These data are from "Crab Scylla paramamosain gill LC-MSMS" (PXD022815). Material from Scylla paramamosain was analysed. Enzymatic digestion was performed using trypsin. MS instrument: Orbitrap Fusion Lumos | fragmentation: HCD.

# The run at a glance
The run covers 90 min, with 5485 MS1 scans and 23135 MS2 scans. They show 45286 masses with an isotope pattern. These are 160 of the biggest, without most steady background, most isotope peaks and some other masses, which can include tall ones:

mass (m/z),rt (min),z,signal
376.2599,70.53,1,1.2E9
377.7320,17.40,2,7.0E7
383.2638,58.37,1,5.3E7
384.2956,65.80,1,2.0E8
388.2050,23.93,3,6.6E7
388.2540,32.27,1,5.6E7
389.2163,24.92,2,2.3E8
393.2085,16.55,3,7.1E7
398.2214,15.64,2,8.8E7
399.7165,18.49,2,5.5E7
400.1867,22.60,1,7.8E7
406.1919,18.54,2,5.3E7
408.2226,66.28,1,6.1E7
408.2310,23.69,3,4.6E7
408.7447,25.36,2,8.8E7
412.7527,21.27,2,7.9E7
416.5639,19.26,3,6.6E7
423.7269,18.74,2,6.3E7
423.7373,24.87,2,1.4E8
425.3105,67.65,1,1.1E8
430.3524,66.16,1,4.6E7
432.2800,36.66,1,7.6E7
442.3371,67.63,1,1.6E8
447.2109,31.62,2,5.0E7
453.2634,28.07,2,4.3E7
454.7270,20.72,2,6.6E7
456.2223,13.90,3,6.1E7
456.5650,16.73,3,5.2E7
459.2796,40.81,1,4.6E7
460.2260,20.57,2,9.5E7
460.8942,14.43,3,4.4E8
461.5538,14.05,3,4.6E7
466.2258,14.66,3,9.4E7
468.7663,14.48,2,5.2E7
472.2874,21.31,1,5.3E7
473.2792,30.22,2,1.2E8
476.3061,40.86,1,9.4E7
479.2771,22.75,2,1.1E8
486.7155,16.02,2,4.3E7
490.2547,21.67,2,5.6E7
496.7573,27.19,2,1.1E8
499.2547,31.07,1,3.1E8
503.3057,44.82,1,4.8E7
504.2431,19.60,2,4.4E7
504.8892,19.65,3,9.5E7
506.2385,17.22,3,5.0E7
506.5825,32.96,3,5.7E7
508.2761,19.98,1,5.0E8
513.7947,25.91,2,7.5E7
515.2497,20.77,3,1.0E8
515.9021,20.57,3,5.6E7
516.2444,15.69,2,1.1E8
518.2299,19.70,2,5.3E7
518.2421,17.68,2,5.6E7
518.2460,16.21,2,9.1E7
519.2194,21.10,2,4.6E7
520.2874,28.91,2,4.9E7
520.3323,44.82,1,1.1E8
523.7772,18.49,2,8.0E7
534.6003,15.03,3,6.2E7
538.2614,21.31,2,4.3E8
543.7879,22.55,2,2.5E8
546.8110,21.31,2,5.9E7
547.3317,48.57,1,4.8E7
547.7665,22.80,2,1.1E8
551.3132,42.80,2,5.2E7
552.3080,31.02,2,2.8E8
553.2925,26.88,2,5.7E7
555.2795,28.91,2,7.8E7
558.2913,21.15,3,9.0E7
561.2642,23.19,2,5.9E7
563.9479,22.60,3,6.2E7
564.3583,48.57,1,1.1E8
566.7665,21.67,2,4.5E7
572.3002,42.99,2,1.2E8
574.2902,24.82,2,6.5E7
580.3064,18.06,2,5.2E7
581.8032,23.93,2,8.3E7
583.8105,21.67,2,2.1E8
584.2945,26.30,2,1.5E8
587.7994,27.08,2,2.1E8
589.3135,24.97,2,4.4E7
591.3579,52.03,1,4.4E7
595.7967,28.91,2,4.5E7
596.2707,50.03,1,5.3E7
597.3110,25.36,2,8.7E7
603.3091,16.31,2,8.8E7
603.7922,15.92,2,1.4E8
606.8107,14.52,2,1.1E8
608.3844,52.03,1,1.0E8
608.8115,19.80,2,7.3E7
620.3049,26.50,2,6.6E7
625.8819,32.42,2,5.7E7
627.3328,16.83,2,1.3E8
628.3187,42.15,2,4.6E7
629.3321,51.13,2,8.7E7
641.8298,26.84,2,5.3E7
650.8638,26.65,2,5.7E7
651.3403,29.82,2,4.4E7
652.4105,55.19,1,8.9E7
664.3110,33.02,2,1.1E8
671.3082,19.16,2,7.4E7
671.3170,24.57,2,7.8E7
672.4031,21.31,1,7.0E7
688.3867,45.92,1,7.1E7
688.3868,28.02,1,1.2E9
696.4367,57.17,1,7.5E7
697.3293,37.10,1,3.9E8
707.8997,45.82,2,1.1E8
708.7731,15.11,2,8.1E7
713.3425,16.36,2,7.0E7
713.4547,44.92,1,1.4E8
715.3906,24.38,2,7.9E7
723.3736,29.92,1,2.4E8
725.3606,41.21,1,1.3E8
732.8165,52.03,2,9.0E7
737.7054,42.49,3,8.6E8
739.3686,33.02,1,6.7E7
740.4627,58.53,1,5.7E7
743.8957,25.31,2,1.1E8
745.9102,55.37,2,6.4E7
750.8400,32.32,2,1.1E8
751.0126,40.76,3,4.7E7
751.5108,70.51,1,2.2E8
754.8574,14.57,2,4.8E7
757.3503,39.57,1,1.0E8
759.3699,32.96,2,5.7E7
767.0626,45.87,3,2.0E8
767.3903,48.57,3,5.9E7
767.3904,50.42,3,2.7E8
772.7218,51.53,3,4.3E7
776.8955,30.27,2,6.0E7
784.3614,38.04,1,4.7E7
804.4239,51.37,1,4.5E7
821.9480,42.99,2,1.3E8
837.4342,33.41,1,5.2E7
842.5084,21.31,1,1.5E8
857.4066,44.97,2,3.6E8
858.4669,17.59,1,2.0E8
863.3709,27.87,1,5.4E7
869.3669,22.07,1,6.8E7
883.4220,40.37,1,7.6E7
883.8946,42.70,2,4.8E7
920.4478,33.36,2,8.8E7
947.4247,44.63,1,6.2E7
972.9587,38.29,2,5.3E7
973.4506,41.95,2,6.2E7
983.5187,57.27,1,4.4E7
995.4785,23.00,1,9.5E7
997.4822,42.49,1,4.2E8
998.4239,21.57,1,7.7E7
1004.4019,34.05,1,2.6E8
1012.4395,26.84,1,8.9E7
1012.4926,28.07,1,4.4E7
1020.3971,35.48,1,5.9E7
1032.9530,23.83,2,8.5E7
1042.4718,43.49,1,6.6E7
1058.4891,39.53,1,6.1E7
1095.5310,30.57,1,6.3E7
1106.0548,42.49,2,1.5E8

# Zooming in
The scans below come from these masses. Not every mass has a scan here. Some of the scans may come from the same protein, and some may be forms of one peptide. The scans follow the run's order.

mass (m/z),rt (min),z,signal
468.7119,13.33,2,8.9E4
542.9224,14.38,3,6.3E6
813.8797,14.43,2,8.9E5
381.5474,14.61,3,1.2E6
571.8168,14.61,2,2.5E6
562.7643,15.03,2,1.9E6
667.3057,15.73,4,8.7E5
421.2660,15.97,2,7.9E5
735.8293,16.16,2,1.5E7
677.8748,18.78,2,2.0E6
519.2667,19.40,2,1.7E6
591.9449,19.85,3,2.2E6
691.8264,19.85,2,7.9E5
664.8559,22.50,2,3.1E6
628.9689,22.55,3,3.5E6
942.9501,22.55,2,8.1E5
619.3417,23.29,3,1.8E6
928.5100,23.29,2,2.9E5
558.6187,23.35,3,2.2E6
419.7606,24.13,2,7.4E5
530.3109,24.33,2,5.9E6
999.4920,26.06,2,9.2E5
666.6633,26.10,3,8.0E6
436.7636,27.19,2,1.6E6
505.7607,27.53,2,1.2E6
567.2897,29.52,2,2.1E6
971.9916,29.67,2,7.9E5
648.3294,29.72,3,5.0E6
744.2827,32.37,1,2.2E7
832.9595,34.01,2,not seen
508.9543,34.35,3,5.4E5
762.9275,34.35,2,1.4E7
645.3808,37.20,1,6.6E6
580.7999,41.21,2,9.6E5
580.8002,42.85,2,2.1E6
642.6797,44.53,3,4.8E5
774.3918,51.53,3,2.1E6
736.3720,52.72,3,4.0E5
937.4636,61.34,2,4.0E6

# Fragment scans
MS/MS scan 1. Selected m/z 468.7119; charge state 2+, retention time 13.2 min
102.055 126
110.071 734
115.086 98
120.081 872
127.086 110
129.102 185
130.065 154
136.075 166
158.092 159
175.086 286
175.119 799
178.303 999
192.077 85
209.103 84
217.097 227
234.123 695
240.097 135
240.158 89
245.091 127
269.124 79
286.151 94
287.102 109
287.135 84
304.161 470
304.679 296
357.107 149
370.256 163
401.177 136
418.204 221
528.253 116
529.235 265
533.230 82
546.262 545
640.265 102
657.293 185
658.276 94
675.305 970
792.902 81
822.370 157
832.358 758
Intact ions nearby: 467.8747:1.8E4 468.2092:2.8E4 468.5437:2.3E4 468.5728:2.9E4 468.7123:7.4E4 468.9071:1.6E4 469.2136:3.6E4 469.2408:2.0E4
Explained peaks: 175.119 y1 +R, 304.161 y2 +E, 418.204 y3 +N, 546.262 y4 +Q, 675.305 y5 +E, 822.370 y6 +F, 158.092 y1-NH3, 286.151 y2-H2O, 287.135 y2-NH3, 401.177 y3-NH3, 528.253 y4-H2O, 529.235 y4-NH3, 657.293 y5-H2O, 658.276 y5-NH3, 245.091 b2-NH3, 234.123 a2, 102.055 immonium E, 120.081 immonium F
Best hit: NFEQNER
Est. probability: 99%

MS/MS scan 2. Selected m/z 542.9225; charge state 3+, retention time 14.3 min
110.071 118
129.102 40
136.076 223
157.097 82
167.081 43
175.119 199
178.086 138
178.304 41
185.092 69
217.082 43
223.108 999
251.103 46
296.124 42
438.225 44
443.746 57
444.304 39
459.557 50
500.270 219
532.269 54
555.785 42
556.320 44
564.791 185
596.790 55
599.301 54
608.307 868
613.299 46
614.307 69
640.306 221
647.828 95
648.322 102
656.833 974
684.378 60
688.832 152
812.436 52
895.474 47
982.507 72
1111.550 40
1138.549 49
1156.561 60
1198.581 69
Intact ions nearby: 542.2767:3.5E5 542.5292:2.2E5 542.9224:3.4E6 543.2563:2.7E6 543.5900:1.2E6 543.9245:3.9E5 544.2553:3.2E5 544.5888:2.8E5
Explained peaks: 175.119 y1 +R, 444.304 y3 +LR, 532.269 y8++, 596.790 y9++ +E, 640.306 y10++ +S, 688.832 y11++ +P, 459.557 y11+++, 251.103 b2 +SY, 556.320 y4-NH3, 684.378 y5-NH3, 812.436 y6-NH3, 500.270 y8-CH4SO++, 564.791 y9-CH4SO++, 608.307 y10-CH4SO++, 656.833 y11-CH4SO++, 223.108 a2, 136.076 immonium Y
Best hit: SYPSESM[Oxidation]QQELRR
Est. probability: 99%

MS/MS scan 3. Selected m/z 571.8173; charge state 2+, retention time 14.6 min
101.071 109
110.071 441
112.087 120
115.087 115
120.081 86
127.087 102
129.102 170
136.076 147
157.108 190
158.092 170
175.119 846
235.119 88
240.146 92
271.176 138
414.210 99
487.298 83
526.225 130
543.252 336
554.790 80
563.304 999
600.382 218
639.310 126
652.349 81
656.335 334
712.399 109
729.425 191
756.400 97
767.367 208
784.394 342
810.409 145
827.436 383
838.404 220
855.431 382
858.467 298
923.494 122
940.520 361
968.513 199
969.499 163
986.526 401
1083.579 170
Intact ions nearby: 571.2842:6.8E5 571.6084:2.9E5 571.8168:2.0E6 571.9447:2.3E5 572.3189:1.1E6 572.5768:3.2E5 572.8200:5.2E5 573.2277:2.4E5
Explained peaks: 175.119 y1 +R, 487.298 y4 +QAL, 600.382 y5 +L, 729.425 y6 +E, 858.467 y7 +E, 986.526 y8 +Q, 414.210 b3 +RQE, 543.252 b4 +E, 656.335 b5 +L, 784.394 b6 +Q, 855.431 b7 +A, 968.513 b8 +L, 157.108 y1-H2O, 158.092 y1-NH3, 271.176 y2-NH3, 712.399 y6-NH3, 969.499 y8-NH3, 526.225 b4-NH3, 639.310 b5-NH3, 767.367 b6-NH3, 838.404 b7-NH3, 756.400 a6, 827.436 a7, 940.520 a8, 563.304 precursor-NH3++, 101.071 immonium Q, 112.087 immonium R-NH3
Best hit: RQEELQALR
Est. probability: 99%

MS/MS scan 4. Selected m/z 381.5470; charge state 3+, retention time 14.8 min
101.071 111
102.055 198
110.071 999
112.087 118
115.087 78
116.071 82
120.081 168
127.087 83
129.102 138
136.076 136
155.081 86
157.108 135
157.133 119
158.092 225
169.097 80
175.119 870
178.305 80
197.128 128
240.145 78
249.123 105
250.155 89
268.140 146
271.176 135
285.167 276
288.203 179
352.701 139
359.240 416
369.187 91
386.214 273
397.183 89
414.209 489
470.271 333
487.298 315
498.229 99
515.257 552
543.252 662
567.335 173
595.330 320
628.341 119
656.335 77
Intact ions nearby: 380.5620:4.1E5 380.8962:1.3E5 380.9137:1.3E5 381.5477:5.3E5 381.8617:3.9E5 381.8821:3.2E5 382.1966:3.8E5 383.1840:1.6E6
Same neutral mass as scan 3, in a different charge state and at about the same time. The peaks in common include that scan's b3, b4, b5, y1 and y4.
Explained peaks: 175.119 y1 +R, 288.203 y2 +L, 359.240 y3 +A, 487.298 y4 +Q, 285.167 b2 +RQ, 414.209 b3 +E, 543.252 b4 +E, 656.335 b5 +L, 157.108 y1-H2O, 158.092 y1-NH3, 271.176 y2-NH3, 470.271 y4-NH3, 268.140 b2-NH3, 397.183 b3-NH3, 386.214 a3, 515.257 a4, 628.341 a5, 101.071 immonium Q, 102.055 immonium E, 112.087 immonium R-NH3
Best hit: RQEELQALR
Est. probability: 99%

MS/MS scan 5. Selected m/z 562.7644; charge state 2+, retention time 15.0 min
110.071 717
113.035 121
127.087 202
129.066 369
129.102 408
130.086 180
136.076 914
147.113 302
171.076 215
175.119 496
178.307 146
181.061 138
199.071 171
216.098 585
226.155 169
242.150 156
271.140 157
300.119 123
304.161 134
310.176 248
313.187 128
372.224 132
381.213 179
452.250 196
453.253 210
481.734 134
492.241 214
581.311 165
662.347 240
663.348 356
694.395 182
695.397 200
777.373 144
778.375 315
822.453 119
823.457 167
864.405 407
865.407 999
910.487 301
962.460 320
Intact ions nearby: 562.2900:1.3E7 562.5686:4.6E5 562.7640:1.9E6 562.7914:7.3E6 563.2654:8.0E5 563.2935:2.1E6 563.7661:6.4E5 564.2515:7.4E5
Explained peaks: 175.119 y1 +R, 304.161 y2 +E, 492.241 y4 +ST, 662.347 y6 +AV, 777.373 y7 +D, 864.405 y8 +S, 300.119 internal PSD, 136.076 immonium Y
Best hit: YPSDAVSTER
Est. probability: 99%

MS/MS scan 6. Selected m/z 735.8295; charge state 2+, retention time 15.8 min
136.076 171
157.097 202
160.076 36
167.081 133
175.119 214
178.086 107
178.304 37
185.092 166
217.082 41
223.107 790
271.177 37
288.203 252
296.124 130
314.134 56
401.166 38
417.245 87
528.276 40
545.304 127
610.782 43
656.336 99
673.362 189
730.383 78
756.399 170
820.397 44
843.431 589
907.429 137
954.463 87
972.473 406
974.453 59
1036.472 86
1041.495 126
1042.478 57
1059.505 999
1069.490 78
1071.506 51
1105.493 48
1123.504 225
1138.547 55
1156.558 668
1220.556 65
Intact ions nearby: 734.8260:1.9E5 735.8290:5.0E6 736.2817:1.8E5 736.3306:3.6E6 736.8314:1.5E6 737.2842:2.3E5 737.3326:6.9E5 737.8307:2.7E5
Relative to scan 2, the neutral mass is about 156.10 Da lighter. The peaks in common include scan 2's y1. Moved by the same mass, divided by the ion's charge: scan 2's y3 to 288.203 (y2 here), y11++ to 610.782 (y10++ here).
Explained peaks: 175.119 y1 +R, 288.203 y2 +L, 417.245 y3 +E, 545.304 y4 +Q, 673.362 y5 +Q, 820.397 y6 +M[Oxidation], 907.429 y7 +S, 1036.472 y8 +E, 1123.504 y9 +S, 1220.556 y10 +P, 610.782 y10++, 271.177 y2-NH3, 528.276 y4-NH3, 656.336 y5-NH3, 756.399 y6-CH4SO, 843.431 y7-CH4SO, 972.473 y8-CH4SO, 1059.505 y9-CH4SO, 1105.493 y9-H2O, 1156.558 y10-CH4SO, 223.107 a2, 296.124 internal PSE-H2O, 314.134 internal PSE, 401.166 internal PSES, 136.076 immonium Y
Best hit: SYPSESM[Oxidation]QQELR
Est. probability: 99%

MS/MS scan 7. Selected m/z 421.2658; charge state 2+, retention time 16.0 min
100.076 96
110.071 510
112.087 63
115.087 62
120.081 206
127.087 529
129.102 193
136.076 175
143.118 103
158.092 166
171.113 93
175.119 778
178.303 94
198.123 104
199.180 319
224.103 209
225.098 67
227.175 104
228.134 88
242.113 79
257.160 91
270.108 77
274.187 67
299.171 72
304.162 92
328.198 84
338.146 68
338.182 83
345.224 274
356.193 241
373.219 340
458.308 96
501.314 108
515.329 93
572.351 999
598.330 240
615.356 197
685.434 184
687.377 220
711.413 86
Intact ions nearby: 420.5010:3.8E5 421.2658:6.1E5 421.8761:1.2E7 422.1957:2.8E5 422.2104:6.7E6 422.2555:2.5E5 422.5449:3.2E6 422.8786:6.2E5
Explained peaks: 175.119 y1 +R, 373.219 y3 +PT, 501.314 y4 +K, 572.351 y5 +A, 685.434 y6 +L, 158.092 y1-NH3, 356.193 y3-NH3, 129.102 a1, 112.087 immonium R-NH3
Best hit: [Carbamyl]-ILAKPTR
Est. probability: 75%

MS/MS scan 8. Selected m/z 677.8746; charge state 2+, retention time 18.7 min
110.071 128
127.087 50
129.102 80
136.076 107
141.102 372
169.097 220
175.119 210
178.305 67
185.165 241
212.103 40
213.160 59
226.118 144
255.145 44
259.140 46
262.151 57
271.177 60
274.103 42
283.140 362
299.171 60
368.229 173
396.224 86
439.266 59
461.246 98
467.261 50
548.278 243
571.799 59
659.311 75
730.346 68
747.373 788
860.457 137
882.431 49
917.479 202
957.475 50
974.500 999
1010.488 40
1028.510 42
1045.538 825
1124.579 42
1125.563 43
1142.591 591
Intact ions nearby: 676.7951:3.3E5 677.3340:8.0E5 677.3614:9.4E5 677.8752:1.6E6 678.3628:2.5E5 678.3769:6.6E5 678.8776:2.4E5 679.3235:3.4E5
Explained peaks: 175.119 y1 +R, 461.246 y4 +GQT, 548.278 y5 +S, 747.373 y7 +AQ, 860.457 y8 +I, 917.479 y9 +G, 974.500 y10 +G, 1045.538 y11 +A, 1142.591 y12 +P, 571.799 y12++, 213.160 b2 +VI, 259.140 y2-NH3, 659.311 y6-NH3, 730.346 y7-NH3, 957.475 y10-NH3, 1028.510 y11-NH3, 1124.579 y12-H2O, 1125.563 y12-NH3, 185.165 a2, 141.102 internal PA-CO, 169.097 internal PA, 226.118 internal PAG, 283.140 internal PAGG, 299.171 internal AGGI, 396.224 internal PAGGI, 467.261 internal PAGGIA
Best hit: VIPAGGIAQSGQTR
Est. probability: 99%

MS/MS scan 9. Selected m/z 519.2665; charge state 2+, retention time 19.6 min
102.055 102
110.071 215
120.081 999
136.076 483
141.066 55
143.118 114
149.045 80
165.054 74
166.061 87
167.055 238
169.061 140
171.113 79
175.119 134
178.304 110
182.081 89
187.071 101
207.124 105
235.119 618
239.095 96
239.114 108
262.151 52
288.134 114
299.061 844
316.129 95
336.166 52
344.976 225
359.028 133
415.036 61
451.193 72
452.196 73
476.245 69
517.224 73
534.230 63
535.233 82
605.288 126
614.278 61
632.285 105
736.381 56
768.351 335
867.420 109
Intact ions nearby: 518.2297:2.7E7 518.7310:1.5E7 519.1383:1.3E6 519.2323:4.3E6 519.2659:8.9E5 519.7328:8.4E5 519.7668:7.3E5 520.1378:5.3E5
Explained peaks: 175.119 y1 +R, 476.245 y4 +EAT, 605.288 y5 +E, 768.351 y6 +Y, 867.420 y7 +V, 171.113 b2 +GL, 143.118 a2, 102.055 immonium E, 136.076 immonium Y
Best hit: GLVYEEATR
Est. probability: 99%

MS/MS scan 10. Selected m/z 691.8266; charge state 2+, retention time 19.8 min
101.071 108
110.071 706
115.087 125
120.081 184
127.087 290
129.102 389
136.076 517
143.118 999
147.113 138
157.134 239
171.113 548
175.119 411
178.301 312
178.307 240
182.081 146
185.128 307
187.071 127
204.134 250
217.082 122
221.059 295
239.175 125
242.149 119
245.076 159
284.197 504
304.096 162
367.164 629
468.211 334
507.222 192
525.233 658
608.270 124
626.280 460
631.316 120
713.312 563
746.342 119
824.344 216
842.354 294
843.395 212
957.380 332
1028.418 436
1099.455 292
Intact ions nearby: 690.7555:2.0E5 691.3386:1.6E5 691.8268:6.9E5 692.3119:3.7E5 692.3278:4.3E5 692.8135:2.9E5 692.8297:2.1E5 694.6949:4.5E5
Explained peaks: 147.113 y1 +K, 204.134 y2 +G, 367.164 y3 +M[Dioxidation], 468.211 y4 +T, 525.233 y5 +G, 626.280 y6 +T, 713.312 y7 +S, 842.354 y8 +E, 957.380 y9 +D, 1028.418 y10 +A, 1099.455 y11 +A, 171.113 b2 +GI, 284.197 b3 +L, 129.102 y1-H2O, 507.222 y5-H2O, 608.270 y6-H2O, 824.344 y8-H2O, 143.118 a2, 157.134 internal LA-CO, 185.128 internal LA, 187.071 internal AD, 217.082 internal ES, 221.059 internal M[Dioxidation]G, 245.076 internal DE
Best hit: GILAADESTGTM[Dioxidation]GK
Est. probability: 90%

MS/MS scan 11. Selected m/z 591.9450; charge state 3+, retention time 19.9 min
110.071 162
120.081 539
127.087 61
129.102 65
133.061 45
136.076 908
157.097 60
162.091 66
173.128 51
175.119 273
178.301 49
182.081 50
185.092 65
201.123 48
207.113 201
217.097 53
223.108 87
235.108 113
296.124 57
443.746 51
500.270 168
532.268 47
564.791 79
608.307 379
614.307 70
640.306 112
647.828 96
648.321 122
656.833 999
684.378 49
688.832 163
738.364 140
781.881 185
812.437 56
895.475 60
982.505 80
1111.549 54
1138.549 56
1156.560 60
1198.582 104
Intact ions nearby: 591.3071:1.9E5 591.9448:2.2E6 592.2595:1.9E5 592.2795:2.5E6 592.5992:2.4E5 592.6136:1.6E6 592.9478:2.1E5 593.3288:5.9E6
Relative to scan 2, this peptide measures about 147.07 Da heavier. The peaks in common include scan 2's y1, y8++, y10++ and y11++.
Explained peaks: 175.119 y1 +R, 532.268 y8++, 640.306 y10++ +SE, 688.832 y11++ +P, 235.108 b2 +FS, 684.378 y5-NH3, 812.437 y6-NH3, 500.270 y8-CH4SO++, 608.307 y10-CH4SO++, 656.833 y11-CH4SO++, 217.097 b2-H2O, 207.113 a2, 157.097 internal PS-CO, 185.092 internal PS, 120.081 immonium F, 136.076 immonium Y
Best hit: FSYPSESM[Oxidation]QQELRR
Est. probability: 90%

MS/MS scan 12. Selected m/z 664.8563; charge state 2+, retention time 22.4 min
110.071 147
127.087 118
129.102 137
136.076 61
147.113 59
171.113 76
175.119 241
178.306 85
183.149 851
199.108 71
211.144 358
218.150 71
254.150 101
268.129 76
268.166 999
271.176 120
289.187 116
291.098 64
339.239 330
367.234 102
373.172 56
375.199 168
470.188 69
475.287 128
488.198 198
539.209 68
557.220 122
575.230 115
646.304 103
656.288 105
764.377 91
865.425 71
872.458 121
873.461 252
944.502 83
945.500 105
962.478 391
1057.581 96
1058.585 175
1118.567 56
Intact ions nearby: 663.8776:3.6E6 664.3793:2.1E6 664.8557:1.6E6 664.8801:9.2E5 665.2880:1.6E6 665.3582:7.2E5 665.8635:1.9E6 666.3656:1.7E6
Explained peaks: 147.113 y1 +K, 218.150 y2 +A, 289.187 y3 +A, 475.287 y5 +SV, 764.377 y8 +SSD, 865.425 y9 +T, 962.478 y10 +P, 1118.567 y12 +GV, 211.144 b2 +PI, 268.166 b3 +G, 367.234 b4 +V, 129.102 y1-H2O, 271.176 y3-H2O, 183.149 a2, 339.239 a4, 171.113 internal IG, 199.108 internal PT, 254.150 internal GVP, 373.172 internal PTSS, 488.198 internal PTSSD, 575.230 internal PTSSDS
Best hit: PIGVPTSSDSVAAK
Est. probability: 99%

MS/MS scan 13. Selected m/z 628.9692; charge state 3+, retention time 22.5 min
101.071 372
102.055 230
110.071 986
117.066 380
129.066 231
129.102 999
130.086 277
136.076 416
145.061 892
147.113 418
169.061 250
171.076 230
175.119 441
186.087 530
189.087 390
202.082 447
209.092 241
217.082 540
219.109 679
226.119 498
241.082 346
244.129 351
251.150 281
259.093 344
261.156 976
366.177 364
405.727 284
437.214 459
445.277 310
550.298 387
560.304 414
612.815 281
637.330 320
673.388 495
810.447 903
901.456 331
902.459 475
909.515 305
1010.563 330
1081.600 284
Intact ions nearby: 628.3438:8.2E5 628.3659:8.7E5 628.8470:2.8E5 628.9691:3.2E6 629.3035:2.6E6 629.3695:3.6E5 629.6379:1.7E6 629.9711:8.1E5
Explained peaks: 147.113 y1 +K, 261.156 y2 +N, 445.277 y4 +AI, 560.304 y5 +D, 673.388 y6 +L, 810.447 y7 +H, 405.727 y7++, 909.515 y8 +V, 1010.563 y9 +T, 1081.600 y10 +A, 145.061 b2 +SG, 202.082 b3 +G, 129.102 y1-H2O, 130.086 y1-NH3, 244.129 y2-NH3, 117.066 a2, 186.087 internal GQ, 189.087 internal SE-CO, 217.082 internal SE, 241.082 internal EE-H2O, 251.150 internal HL, 259.093 internal EE, 366.177 internal HLD, 437.214 internal HLDA, 101.071 immonium Q, 102.055 immonium E, 110.071 immonium H
Best hit: SGGQSEEEATVHLDAINK
Est. probability: 99%

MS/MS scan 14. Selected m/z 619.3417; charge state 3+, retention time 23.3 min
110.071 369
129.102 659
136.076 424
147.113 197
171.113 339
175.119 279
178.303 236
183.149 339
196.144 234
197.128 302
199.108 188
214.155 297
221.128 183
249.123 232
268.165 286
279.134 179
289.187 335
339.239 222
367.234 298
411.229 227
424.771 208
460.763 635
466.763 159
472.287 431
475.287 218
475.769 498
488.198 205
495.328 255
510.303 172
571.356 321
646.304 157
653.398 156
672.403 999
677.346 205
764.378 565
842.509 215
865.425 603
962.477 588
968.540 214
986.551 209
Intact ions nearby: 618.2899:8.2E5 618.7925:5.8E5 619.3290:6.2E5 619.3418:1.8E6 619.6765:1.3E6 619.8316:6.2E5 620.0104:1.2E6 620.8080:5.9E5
Compared with scan 12, this peptide measures about 527.31 Da heavier. The peaks in common include scan 12's y1, y3, y5, y8, y9 and y10.
Explained peaks: 147.113 y1 +K, 289.187 y3 +AA, 475.287 y5 +SV, 677.346 y7 +SD, 764.378 y8 +S, 865.425 y9 +T, 962.477 y10 +P, 129.102 y1-H2O, 510.303 b5-H2O, 214.155 a2, 268.165 internal PIG, 339.239 internal KPI, 367.234 internal PIGV, 488.198 internal PTSSD
Best hit: QLSAKPIGVPTSSDSVAAK
Est. probability: 90%

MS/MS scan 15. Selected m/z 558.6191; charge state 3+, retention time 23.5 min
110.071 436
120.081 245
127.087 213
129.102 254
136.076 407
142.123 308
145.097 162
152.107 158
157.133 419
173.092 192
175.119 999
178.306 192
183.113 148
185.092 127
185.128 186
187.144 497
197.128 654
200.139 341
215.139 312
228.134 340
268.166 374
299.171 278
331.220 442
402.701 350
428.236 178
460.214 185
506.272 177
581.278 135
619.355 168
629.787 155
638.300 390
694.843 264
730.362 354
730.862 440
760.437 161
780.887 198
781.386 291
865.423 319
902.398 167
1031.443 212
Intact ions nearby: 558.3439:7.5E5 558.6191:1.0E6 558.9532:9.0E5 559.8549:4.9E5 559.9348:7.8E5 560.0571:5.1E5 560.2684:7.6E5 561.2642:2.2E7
Explained peaks: 175.119 y1 +R, 331.220 y2 +R, 402.701 y6++, 460.214 y7++ +N[Deamidated], 581.278 y9++ +LE, 638.300 y10++ +N, 694.843 y11++ +I, 730.362 y12++ +A, 780.887 y13++ +T, 215.139 b2 +LT, 428.236 y3-NH3, 902.398 y7-NH3, 1031.443 y8-NH3, 629.787 y10-NH3++, 197.128 b2-H2O, 268.166 b3-H2O, 187.144 a2, 145.097 internal TA-CO, 157.133 internal AI-CO, 173.092 internal TA, 185.128 internal AI, 200.139 internal IN-CO, 228.134 internal IN, 299.171 internal AIN, 730.862 y12++ isotope, 781.386 y13++ isotope
Best hit: LTAINLEN[Deamidated]TEENRR
Est. probability: 50%
Not ruled out: LTAINLENTEEN[Deamidated]RR, 45%
The peaks do not settle the modification site.

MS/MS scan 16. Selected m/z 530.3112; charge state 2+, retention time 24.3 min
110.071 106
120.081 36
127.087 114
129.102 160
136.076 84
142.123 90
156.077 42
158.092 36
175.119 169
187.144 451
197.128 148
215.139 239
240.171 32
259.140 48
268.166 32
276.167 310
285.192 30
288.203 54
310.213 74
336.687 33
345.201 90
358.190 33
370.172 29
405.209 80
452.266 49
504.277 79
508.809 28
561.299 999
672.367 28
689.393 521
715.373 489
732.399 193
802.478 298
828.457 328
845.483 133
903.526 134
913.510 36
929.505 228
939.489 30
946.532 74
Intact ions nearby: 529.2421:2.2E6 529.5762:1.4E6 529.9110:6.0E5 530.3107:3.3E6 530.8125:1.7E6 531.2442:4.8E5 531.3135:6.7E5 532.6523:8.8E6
Explained peaks: 175.119 y1 +R, 276.167 y2 +T, 405.209 y3 +E, 504.277 y4 +V, 561.299 y5 +G, 732.399 y6 +K[Carbamyl], 845.483 y7 +I, 946.532 y8 +T, 215.139 b2 +IT, 158.092 y1-NH3, 259.140 y2-NH3, 715.373 y6-NH3, 358.190 y6-NH3++, 828.457 y7-NH3, 929.505 y8-NH3, 197.128 b2-H2O, 310.213 b3-H2O, 187.144 a2, 285.192 internal IK[Carbamyl]
Best hit: ITIK[Carbamyl]GVETR
Est. probability: 80%

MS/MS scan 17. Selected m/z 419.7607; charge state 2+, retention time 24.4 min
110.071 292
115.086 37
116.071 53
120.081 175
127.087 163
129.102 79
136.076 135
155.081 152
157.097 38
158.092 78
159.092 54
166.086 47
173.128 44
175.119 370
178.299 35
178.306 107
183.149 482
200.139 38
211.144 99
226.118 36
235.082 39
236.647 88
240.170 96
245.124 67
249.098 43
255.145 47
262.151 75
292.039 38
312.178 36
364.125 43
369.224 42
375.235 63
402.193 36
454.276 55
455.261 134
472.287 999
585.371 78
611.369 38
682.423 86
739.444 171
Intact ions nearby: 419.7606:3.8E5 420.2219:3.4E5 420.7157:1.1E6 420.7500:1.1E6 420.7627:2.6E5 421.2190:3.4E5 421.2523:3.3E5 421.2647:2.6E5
Explained peaks: 175.119 y1 +R, 262.151 y2 +S, 375.235 y3 +I, 472.287 y4 +P, 236.647 y4++, 585.371 y5 +I, 682.423 y6 +P, 739.444 y7 +G, 157.097 b2 +VG, 158.092 y1-NH3, 245.124 y2-NH3, 454.276 y4-H2O, 455.261 y4-NH3, 129.102 a2, 127.087 internal GP-CO, 155.081 internal GP, 183.149 internal PI-CO, 211.144 internal PI
Best hit: VGPIPISR
Est. probability: 99%

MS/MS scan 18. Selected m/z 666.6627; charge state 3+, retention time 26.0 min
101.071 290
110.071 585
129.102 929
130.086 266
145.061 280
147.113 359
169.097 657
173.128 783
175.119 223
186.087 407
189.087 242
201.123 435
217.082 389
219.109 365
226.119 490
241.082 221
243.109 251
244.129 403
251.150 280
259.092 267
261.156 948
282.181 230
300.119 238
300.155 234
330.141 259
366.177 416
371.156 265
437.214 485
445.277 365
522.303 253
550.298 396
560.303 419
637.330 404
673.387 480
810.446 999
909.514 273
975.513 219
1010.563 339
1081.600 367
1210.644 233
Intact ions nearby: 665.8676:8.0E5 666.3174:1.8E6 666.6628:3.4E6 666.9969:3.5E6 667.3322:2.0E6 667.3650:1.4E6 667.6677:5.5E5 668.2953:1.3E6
Against scan 13, the neutral mass is about 113.08 Da heavier. Shared peaks include that scan's y2, y4, y5, y6, y7, y8, y9 and y10.
Explained peaks: 147.113 y1 +K, 261.156 y2 +N, 445.277 y4 +AI, 560.303 y5 +D, 673.387 y6 +L, 810.446 y7 +H, 909.514 y8 +V, 1010.563 y9 +T, 1081.600 y10 +A, 1210.644 y11 +E, 201.123 b2 +LS, 129.102 y1-H2O, 130.086 y1-NH3, 244.129 y2-NH3, 173.128 a2, 145.061 internal SG, 186.087 internal GQ, 189.087 internal SE-CO, 217.082 internal SE, 241.082 internal EE-H2O, 243.109 internal GGQ, 251.150 internal HL, 259.092 internal EE, 300.155 internal LDA, 330.141 internal SGGQ, 366.177 internal HLD, 437.214 internal HLDA, 101.071 immonium Q, 110.071 immonium H
Best hit: LSGGQSEEEATVHLDAINK
Est. probability: 99%

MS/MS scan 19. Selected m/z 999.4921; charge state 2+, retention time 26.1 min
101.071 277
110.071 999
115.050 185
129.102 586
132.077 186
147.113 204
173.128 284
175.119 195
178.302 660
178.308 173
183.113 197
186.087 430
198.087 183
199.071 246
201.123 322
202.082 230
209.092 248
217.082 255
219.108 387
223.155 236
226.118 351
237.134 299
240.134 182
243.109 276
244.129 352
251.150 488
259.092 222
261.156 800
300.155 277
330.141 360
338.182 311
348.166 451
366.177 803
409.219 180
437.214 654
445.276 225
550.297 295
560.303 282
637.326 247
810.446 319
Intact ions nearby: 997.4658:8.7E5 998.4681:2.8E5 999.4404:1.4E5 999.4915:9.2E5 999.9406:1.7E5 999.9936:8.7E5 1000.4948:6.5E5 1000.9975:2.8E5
The same neutral mass as scan 18, in a different charge state and at about the same time. The peaks in common include scan 18's b2, y1, y2, y4, y5 and y7.
Explained peaks: 147.113 y1 +K, 261.156 y2 +N, 445.276 y4 +AI, 560.303 y5 +D, 810.446 y7 +HL, 201.123 b2 +LS, 129.102 y1-H2O, 244.129 y2-NH3, 183.113 b2-H2O, 240.134 b3-H2O, 173.128 a2, 202.082 internal SGG, 243.109 internal GGQ, 300.155 internal LDA, 330.141 internal SGGQ, 338.182 internal TVH, 366.177 internal HLD, 409.219 internal ATVH, 437.214 internal HLDA, 101.071 immonium Q, 110.071 immonium H
Best hit: LSGGQSEEEATVHLDAINK
Est. probability: 90%

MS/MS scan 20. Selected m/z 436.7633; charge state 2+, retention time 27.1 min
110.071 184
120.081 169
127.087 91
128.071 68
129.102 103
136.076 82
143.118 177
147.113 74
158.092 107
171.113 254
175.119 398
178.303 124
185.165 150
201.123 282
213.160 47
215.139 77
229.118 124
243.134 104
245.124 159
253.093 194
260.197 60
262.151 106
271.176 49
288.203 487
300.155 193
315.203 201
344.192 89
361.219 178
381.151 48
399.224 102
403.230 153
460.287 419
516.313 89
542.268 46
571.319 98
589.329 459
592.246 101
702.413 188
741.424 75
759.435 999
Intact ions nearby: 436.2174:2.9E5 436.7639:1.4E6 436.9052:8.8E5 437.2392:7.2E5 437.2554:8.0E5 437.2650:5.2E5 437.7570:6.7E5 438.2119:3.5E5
Explained peaks: 175.119 y1 +R, 262.151 y2 +S, 361.219 y3 +V, 460.287 y4 +V, 589.329 y5 +E, 702.413 y6 +L, 759.435 y7 +G, 171.113 b2 +IG, 158.092 y1-NH3, 245.124 y2-NH3, 344.192 y3-NH3, 571.319 y5-H2O, 741.424 y7-H2O, 143.118 a2, 201.123 internal EV-CO, 215.139 internal LE-CO, 229.118 internal EV, 243.134 internal LE, 300.155 internal GLE, 399.224 internal GLEV
Best hit: IGLEVVSR
Est. probability: 99%

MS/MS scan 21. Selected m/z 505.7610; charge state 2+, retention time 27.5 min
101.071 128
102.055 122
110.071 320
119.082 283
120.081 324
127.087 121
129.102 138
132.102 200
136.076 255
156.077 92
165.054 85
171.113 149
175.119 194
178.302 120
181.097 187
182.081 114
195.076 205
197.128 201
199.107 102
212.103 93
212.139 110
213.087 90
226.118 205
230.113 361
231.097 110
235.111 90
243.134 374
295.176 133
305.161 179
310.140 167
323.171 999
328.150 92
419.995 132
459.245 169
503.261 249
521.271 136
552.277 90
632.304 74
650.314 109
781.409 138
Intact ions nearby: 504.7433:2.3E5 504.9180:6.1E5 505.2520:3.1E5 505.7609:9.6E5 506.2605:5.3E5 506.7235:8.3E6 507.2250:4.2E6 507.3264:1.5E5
Explained peaks: 132.102 y1 +L, 459.245 y4 +PTE, 781.409 y7 +PPQ, 230.113 b2 +TQ, 552.277 b5 +PPQ, 243.134 y2-H2O, 212.103 b2-H2O, 213.087 b2-NH3, 310.140 b3-NH3, 632.304 b6-NH3, 323.171 internal QPP, 328.150 internal PTE, 521.271 internal PPQPT, 650.314 internal PPQPTE, 101.071 immonium Q, 102.055 immonium E
Best hit: TQPPQPTEL
Est. probability: 65%

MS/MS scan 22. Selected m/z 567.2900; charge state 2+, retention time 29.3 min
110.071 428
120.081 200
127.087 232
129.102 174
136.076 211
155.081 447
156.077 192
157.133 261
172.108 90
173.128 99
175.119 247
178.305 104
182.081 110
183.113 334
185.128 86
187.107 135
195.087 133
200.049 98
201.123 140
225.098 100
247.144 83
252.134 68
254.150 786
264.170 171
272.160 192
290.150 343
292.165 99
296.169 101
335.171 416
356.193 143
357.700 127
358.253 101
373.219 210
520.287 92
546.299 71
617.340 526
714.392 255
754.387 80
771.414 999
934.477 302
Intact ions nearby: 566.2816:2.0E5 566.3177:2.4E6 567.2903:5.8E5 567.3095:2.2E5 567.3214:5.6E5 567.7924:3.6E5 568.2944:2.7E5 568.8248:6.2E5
Explained peaks: no assignments
Best hit: not identified

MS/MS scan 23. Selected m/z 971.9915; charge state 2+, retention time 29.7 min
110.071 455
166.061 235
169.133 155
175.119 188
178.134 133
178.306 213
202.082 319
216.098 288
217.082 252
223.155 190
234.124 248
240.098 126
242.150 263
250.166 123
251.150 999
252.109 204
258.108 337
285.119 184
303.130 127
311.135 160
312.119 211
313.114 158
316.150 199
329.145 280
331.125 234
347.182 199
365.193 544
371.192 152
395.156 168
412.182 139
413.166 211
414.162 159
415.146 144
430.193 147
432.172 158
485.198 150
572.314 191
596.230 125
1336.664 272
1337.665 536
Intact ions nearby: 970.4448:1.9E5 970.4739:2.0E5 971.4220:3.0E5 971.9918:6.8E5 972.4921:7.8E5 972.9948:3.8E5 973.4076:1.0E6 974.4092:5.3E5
Explained peaks: 175.119 y1 +R, 572.314 y5, 1336.664 y12, 251.150 b2 +LH, 365.193 b3 +N, 347.182 b3-H2O, 223.155 a2, 110.071 immonium H
Best hit: LHNLEPVAGNYYPVNSR
Est. probability: 90%

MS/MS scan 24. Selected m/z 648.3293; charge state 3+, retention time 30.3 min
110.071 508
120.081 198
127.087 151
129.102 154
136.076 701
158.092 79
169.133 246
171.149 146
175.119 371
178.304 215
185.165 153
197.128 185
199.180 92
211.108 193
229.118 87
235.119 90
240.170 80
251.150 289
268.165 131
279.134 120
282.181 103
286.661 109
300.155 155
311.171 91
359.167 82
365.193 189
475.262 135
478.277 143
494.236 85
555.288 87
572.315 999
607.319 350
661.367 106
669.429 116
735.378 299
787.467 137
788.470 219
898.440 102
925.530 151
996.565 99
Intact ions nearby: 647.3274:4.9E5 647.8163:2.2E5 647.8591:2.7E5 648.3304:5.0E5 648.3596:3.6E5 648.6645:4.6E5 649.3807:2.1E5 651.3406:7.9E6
Same neutral mass as scan 23, at another charge. The peaks in common include that scan's b2, b3, y1 and y5.
Explained peaks: 175.119 y1 +R, 475.262 y4 +VNS, 572.315 y5 +P, 286.661 y5++, 735.378 y6 +Y, 898.440 y7 +Y, 251.150 b2 +LH, 365.193 b3 +N, 478.277 b4 +L, 607.319 b5 +E, 158.092 y1-NH3, 359.167 y3-NH3, 555.288 y5-NH3, 169.133 internal PV-CO, 197.128 internal PV, 268.165 internal PVA, 311.171 internal PVN, 494.236 internal HNLE, 110.071 immonium H, 136.076 immonium Y
Best hit: LHNLEPVAGNYYPVNSR
Est. probability: 99%

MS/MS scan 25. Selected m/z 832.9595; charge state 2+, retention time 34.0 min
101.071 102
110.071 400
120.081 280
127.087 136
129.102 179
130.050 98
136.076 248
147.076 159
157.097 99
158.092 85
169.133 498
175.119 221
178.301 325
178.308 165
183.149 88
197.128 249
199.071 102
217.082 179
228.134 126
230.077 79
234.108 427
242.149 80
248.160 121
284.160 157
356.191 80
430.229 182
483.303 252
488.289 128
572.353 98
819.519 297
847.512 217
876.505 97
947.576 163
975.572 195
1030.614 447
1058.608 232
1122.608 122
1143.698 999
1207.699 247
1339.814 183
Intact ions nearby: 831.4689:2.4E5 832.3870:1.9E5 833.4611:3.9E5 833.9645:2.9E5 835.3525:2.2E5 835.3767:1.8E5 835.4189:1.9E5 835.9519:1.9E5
Explained peaks: 147.076 y1 +Q, 234.108 y2 +S, 430.229 y4 +PV, 157.097 b2 +VG, 228.134 b3 +A, 483.303 b5 +VR, 847.512 b9, 975.572 b10 +Q, 488.289 b10++, 1122.608 b11 +M[Oxidation], 130.050 y1-NH3, 217.082 y2-NH3, 1058.608 b11-CH4SO, 129.102 a2, 819.519 a9, 947.576 a10, 284.160 internal PVS, 101.071 immonium Q
Best hit: VGAVRPGPIQM[Oxidation]IPVSQ
Est. probability: 99%

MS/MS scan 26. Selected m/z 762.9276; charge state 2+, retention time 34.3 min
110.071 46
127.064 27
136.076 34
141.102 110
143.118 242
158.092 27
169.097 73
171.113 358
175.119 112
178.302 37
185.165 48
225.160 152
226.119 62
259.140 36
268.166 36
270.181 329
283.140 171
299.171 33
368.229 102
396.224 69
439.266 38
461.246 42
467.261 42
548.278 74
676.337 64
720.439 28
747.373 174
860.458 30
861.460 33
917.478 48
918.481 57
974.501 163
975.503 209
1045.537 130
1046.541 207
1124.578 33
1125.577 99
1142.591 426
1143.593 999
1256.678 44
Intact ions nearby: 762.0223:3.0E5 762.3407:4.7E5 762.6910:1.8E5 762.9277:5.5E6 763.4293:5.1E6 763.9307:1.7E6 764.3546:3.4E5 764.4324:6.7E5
Against scan 8, this peptide measures about 170.11 Da heavier. The peaks in common include scan 8's y4, y5, y7, y8, y9, y10, y11 and y12.
Explained peaks: 175.119 y1 +R, 461.246 y4 +GQT, 548.278 y5 +S, 676.337 y6 +Q, 747.373 y7 +A, 860.458 y8 +I, 917.478 y9 +G, 974.501 y10 +G, 1045.537 y11 +A, 1142.591 y12 +P, 171.113 b2 +GL, 270.181 b3 +V, 158.092 y1-NH3, 259.140 y2-NH3, 1124.578 y12-H2O, 143.118 a2, 141.102 internal PA-CO, 169.097 internal PA, 226.119 internal PAG, 283.140 internal PAGG, 299.171 internal AGGI, 396.224 internal PAGGI, 467.261 internal PAGGIA, 861.460 y8 isotope
Best hit: GLVIPAGGIAQSGQTR
Est. probability: 99%

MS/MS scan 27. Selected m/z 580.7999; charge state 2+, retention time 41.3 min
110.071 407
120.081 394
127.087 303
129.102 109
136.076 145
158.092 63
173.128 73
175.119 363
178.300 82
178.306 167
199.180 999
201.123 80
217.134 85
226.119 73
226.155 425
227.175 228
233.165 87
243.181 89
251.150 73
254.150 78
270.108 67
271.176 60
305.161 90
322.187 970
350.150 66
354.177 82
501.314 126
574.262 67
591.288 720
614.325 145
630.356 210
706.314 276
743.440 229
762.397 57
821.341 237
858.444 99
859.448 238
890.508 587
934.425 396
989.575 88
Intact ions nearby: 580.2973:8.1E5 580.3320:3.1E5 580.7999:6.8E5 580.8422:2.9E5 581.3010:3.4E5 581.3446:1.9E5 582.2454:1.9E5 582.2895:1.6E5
Explained peaks: 175.119 y1 +R, 322.187 y2 +F, 591.288 y5 +GPD, 706.314 y6 +N[Deamidated], 821.341 y7 +D, 934.425 y8 +L, 227.175 b2 +LI, 158.092 y1-NH3, 305.161 y2-NH3, 574.262 y5-NH3, 199.180 a2, 270.108 internal N[Deamidated]GP, 120.081 immonium F
Best hit: LILDN[Deamidated]GPDFR
Est. probability: 99%

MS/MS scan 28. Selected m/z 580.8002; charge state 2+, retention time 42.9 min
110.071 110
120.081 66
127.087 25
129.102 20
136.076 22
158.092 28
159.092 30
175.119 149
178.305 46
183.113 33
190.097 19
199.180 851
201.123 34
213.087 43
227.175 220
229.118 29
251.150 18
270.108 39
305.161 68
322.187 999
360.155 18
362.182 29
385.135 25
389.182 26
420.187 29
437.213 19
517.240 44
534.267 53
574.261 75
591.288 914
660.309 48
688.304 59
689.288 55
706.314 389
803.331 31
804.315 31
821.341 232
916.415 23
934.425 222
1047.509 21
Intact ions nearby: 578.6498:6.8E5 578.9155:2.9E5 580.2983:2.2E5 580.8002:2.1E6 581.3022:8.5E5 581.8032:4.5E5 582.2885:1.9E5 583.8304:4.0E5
Same precursor as scan 27, but 2 min later. Shared peaks include scan 27's b2, y1, y2, y5, y6, y7 and y8.
Explained peaks: 175.119 y1 +R, 322.187 y2 +F, 437.213 y3 +D, 534.267 y4 +P, 591.288 y5 +G, 706.314 y6 +N[Deamidated], 821.341 y7 +D, 934.425 y8 +L, 1047.509 y9 +I, 227.175 b2 +LI, 158.092 y1-NH3, 305.161 y2-NH3, 420.187 y3-NH3, 517.240 y4-NH3, 574.261 y5-NH3, 688.304 y6-H2O, 689.288 y6-NH3, 803.331 y7-H2O, 804.315 y7-NH3, 916.415 y8-H2O, 199.180 a2, 201.123 internal LD-CO, 213.087 internal PD, 229.118 internal LD, 270.108 internal N[Deamidated]GP, 360.155 internal PDF, 385.135 internal DN[Deamidated]GP, 120.081 immonium F
Best hit: LILDN[Deamidated]GPDFR
Est. probability: 99%

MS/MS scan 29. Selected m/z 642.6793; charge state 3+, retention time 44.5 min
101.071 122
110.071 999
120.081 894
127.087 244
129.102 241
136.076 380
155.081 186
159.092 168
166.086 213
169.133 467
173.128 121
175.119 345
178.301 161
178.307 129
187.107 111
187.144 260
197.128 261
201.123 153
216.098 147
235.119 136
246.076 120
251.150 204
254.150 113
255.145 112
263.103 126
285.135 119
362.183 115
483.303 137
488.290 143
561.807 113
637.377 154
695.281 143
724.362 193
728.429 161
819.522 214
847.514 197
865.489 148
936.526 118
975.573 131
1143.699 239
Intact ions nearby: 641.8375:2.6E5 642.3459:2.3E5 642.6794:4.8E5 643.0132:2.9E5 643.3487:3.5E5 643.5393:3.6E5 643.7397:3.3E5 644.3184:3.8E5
Compared with scan 25, this peptide measures about 261.11 Da heavier. Shared peaks include scan 25's b5, b9, b10 and b10++.
Explained peaks: 166.086 y1 +F, 483.303 b5, 637.377 b7 +PG, 847.514 b9 +PI, 975.573 b10 +Q, 488.290 b10++, 561.807 b11++ +M[Oxidation], 263.103 y2-NH3, 129.102 a2, 819.522 a9, 101.071 immonium Q, 120.081 immonium F
Best hit: VGAVRPGPIQM[Oxidation]IPVSQNF
Est. probability: 90%

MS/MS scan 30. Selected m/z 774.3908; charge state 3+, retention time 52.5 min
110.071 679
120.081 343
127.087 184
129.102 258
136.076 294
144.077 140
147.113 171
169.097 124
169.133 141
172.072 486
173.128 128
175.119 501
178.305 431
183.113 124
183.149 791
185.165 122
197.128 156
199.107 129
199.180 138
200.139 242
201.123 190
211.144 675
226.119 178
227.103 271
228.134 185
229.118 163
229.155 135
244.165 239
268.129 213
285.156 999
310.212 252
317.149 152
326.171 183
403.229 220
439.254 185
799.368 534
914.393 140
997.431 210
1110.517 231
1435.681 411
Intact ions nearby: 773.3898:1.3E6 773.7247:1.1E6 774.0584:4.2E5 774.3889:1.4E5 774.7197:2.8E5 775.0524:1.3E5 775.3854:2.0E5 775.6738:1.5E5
Explained peaks: 175.119 y1 +R, 403.229 y3 +LD, 799.368 y7, 914.393 y8 +D, 172.072 b2 +NG, 285.156 b3 +L, 997.431 y9-CH4SO, 1110.517 y10-CH4SO, 1435.681 y13-CH4SO, 268.129 b3-NH3, 144.077 a2, 310.212 internal LVP, 326.171 internal VEP, 439.254 internal PIVE, 110.071 immonium H
Best hit: NGLVPIVEPEVLM[Oxidation]DGSHDLDR
Est. probability: 75%

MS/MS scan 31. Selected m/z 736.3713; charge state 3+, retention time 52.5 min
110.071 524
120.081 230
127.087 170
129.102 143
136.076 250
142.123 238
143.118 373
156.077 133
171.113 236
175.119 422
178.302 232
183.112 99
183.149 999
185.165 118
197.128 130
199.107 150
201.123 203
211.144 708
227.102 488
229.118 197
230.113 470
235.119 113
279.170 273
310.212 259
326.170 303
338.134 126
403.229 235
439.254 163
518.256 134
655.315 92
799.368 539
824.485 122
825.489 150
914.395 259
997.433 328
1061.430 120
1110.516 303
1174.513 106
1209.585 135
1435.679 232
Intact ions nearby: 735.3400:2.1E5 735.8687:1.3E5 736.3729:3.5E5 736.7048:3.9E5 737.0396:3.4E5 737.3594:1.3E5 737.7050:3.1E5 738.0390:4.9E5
Explained peaks: 175.119 y1 +R, 403.229 y3 +LD, 518.256 y4 +D, 655.315 y5 +H, 799.368 y7 +GS, 914.395 y8 +D, 1061.430 y9 +M[Oxidation], 1174.513 y10 +L, 171.113 b2 +GL, 997.433 y9-CH4SO, 1110.516 y10-CH4SO, 1209.585 y11-CH4SO, 1435.679 y13-CH4SO, 143.118 a2, 310.212 internal LVP, 326.170 internal VEP, 439.254 internal PIVE, 110.071 immonium H
Best hit: GLVPIVEPEVLM[Oxidation]DGSHDLDR
Est. probability: 90%

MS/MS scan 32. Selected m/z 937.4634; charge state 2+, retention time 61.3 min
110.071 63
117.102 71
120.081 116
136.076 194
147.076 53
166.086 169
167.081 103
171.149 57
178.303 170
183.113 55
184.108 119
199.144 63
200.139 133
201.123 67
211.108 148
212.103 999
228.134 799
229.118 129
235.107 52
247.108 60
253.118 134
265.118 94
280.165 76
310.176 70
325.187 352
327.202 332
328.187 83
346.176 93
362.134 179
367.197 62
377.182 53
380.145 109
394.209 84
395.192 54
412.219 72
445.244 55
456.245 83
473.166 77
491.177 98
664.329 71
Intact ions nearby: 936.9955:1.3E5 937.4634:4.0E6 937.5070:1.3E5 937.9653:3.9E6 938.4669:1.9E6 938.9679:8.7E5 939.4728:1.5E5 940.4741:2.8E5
Explained peaks: 166.086 y1 +F, 253.118 y2 +S, 664.329 y6, 228.134 b2 +VQ, 327.202 b3 +V, 235.107 y2-H2O, 211.108 b2-NH3, 310.176 b3-NH3, 200.139 a2, 325.187 internal IPN, 328.187 internal VVE, 362.134 internal YDT-H2O, 380.145 internal YDT, 412.219 internal PNLS, 456.245 internal QVVE, 120.081 immonium F, 136.076 immonium Y
Best hit: VQVVEYDTYIPNLSSF
Est. probability: 80%

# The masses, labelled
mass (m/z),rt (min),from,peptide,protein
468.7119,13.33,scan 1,NFEQNER,Uncharacterized protein (A0AAW0U1C5)
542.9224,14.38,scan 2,SYPSESM[Oxidation]QQELRR,Fructose-bisphosphate aldolase (A0AAW0UYP4)
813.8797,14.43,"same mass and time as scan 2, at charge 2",SYPSESM[Oxidation]QQELRR,Fructose-bisphosphate aldolase (A0AAW0UYP4)
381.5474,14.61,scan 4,RQEELQALR,Chitin-binding type-2 domain-containing protein (A0AAW0UWD4)
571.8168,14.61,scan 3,RQEELQALR,Chitin-binding type-2 domain-containing protein (A0AAW0UWD4)
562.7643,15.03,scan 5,YPSDAVSTER,transketolase (A0AAW0U555)
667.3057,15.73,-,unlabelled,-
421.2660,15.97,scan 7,[Carbamyl]-ILAKPTR (uncertain),"40S ribosomal protein S7 (A0AAW0SW28), if the peptide is right"
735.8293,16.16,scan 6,SYPSESM[Oxidation]QQELR,Fructose-bisphosphate aldolase (A0AAW0UYP4)
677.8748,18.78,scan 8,VIPAGGIAQSGQTR,Uncharacterized protein (A0AAW0U1C5)
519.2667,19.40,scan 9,GLVYEEATR,Chitin-binding type-2 domain-containing protein (A0AAW0UWD4)
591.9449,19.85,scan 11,FSYPSESM[Oxidation]QQELRR,Fructose-bisphosphate aldolase (A0AAW0UYP4)
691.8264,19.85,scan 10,GILAADESTGTM[Dioxidation]GK,Fructose-bisphosphate aldolase (A0AAW0UYP4)
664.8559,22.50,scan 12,PIGVPTSSDSVAAK,Uncharacterized protein (A0AAW0U1C5)
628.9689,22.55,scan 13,SGGQSEEEATVHLDAINK,Fructose-bisphosphate aldolase (A0AAW0UYP4)
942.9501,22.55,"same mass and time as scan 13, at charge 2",SGGQSEEEATVHLDAINK,Fructose-bisphosphate aldolase (A0AAW0UYP4)
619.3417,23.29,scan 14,QLSAKPIGVPTSSDSVAAK,Uncharacterized protein (A0AAW0U1C5)
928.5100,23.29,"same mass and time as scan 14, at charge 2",QLSAKPIGVPTSSDSVAAK,Uncharacterized protein (A0AAW0U1C5)
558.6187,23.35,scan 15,LTAINLEN[Deamidated]TEENRR (site uncertain),Fructose-bisphosphate aldolase (A0AAW0UYP4)
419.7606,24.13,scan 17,VGPIPISR,Alpha-mannosidase (A0AAW0TCB6)
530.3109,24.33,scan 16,ITIK[Carbamyl]GVETR (uncertain),"Uncharacterized protein (A0AAW0U1C5), if the peptide is right"
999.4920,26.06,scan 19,LSGGQSEEEATVHLDAINK,Fructose-bisphosphate aldolase (A0AAW0UYP4)
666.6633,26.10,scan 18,LSGGQSEEEATVHLDAINK,Fructose-bisphosphate aldolase (A0AAW0UYP4)
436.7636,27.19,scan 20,IGLEVVSR,Alpha-mannosidase (A0AAW0TCB6)
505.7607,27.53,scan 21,TQPPQPTEL (uncertain),"Chitin-binding type-2 domain-containing protein (A0AAW0UWD4), if the peptide is right"
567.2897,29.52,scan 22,unlabelled,-
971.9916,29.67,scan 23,LHNLEPVAGNYYPVNSR,Alpha-mannosidase (A0AAW0TCB6)
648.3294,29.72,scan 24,LHNLEPVAGNYYPVNSR,Alpha-mannosidase (A0AAW0TCB6)
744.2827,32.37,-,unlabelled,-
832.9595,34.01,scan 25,VGAVRPGPIQM[Oxidation]IPVSQ,Alpha-mannosidase (A0AAW0TCB6)
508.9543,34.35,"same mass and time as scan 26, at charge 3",GLVIPAGGIAQSGQTR,Uncharacterized protein (A0AAW0U1C5)
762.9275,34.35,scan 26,GLVIPAGGIAQSGQTR,Uncharacterized protein (A0AAW0U1C5)
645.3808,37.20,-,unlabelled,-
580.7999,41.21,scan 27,LILDN[Deamidated]GPDFR,Alpha-mannosidase (A0AAW0TCB6)
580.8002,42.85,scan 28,LILDN[Deamidated]GPDFR,Alpha-mannosidase (A0AAW0TCB6)
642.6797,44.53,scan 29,VGAVRPGPIQM[Oxidation]IPVSQNF,Alpha-mannosidase (A0AAW0TCB6)
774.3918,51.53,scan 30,NGLVPIVEPEVLM[Oxidation]DGSHDLDR (uncertain),"Fructose-bisphosphate aldolase (A0AAW0UYP4), if the peptide is right"
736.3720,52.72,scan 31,GLVPIVEPEVLM[Oxidation]DGSHDLDR,Fructose-bisphosphate aldolase (A0AAW0UYP4)
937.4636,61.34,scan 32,VQVVEYDTYIPNLSSF (uncertain),"Uncharacterized protein (A0AAW0U1C5), if the peptide is right"

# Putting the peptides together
- Scans 1, 8, 12, 14 and 26: 5 peptides of Uncharacterized protein (O3P69_006805, A0AAW0U1C5). These scans cover residues 73-79, 198-213 and 236-254 of its 298 residues. Scans 16 and 32 may belong here too.
- Scans 2, 6, 10, 11, 13, 15, 18, 19 and 31: 8 peptides of Fructose-bisphosphate aldolase (O3P69_001657, A0AAW0UYP4). These scans cover residues 5-18, 29-42, 44-57, 182-201 and 271-289 of its 363 residues. Scan 30 may belong here too.
- Scans 3, 4 and 9: 2 peptides of Chitin-binding type-2 domain-containing protein (O3P69_000219, A0AAW0UWD4). These scans cover residues 192-200 and 237-245 of its 257 residues. Scan 21 may belong here too.
- Scans 17, 20, 23, 24, 25, 27, 28 and 29: 6 peptides of Alpha-mannosidase (O3P69_014505, A0AAW0TCB6). These scans cover residues 612-629, 706-713, 716-723 and 757-783 of its 1018 residues.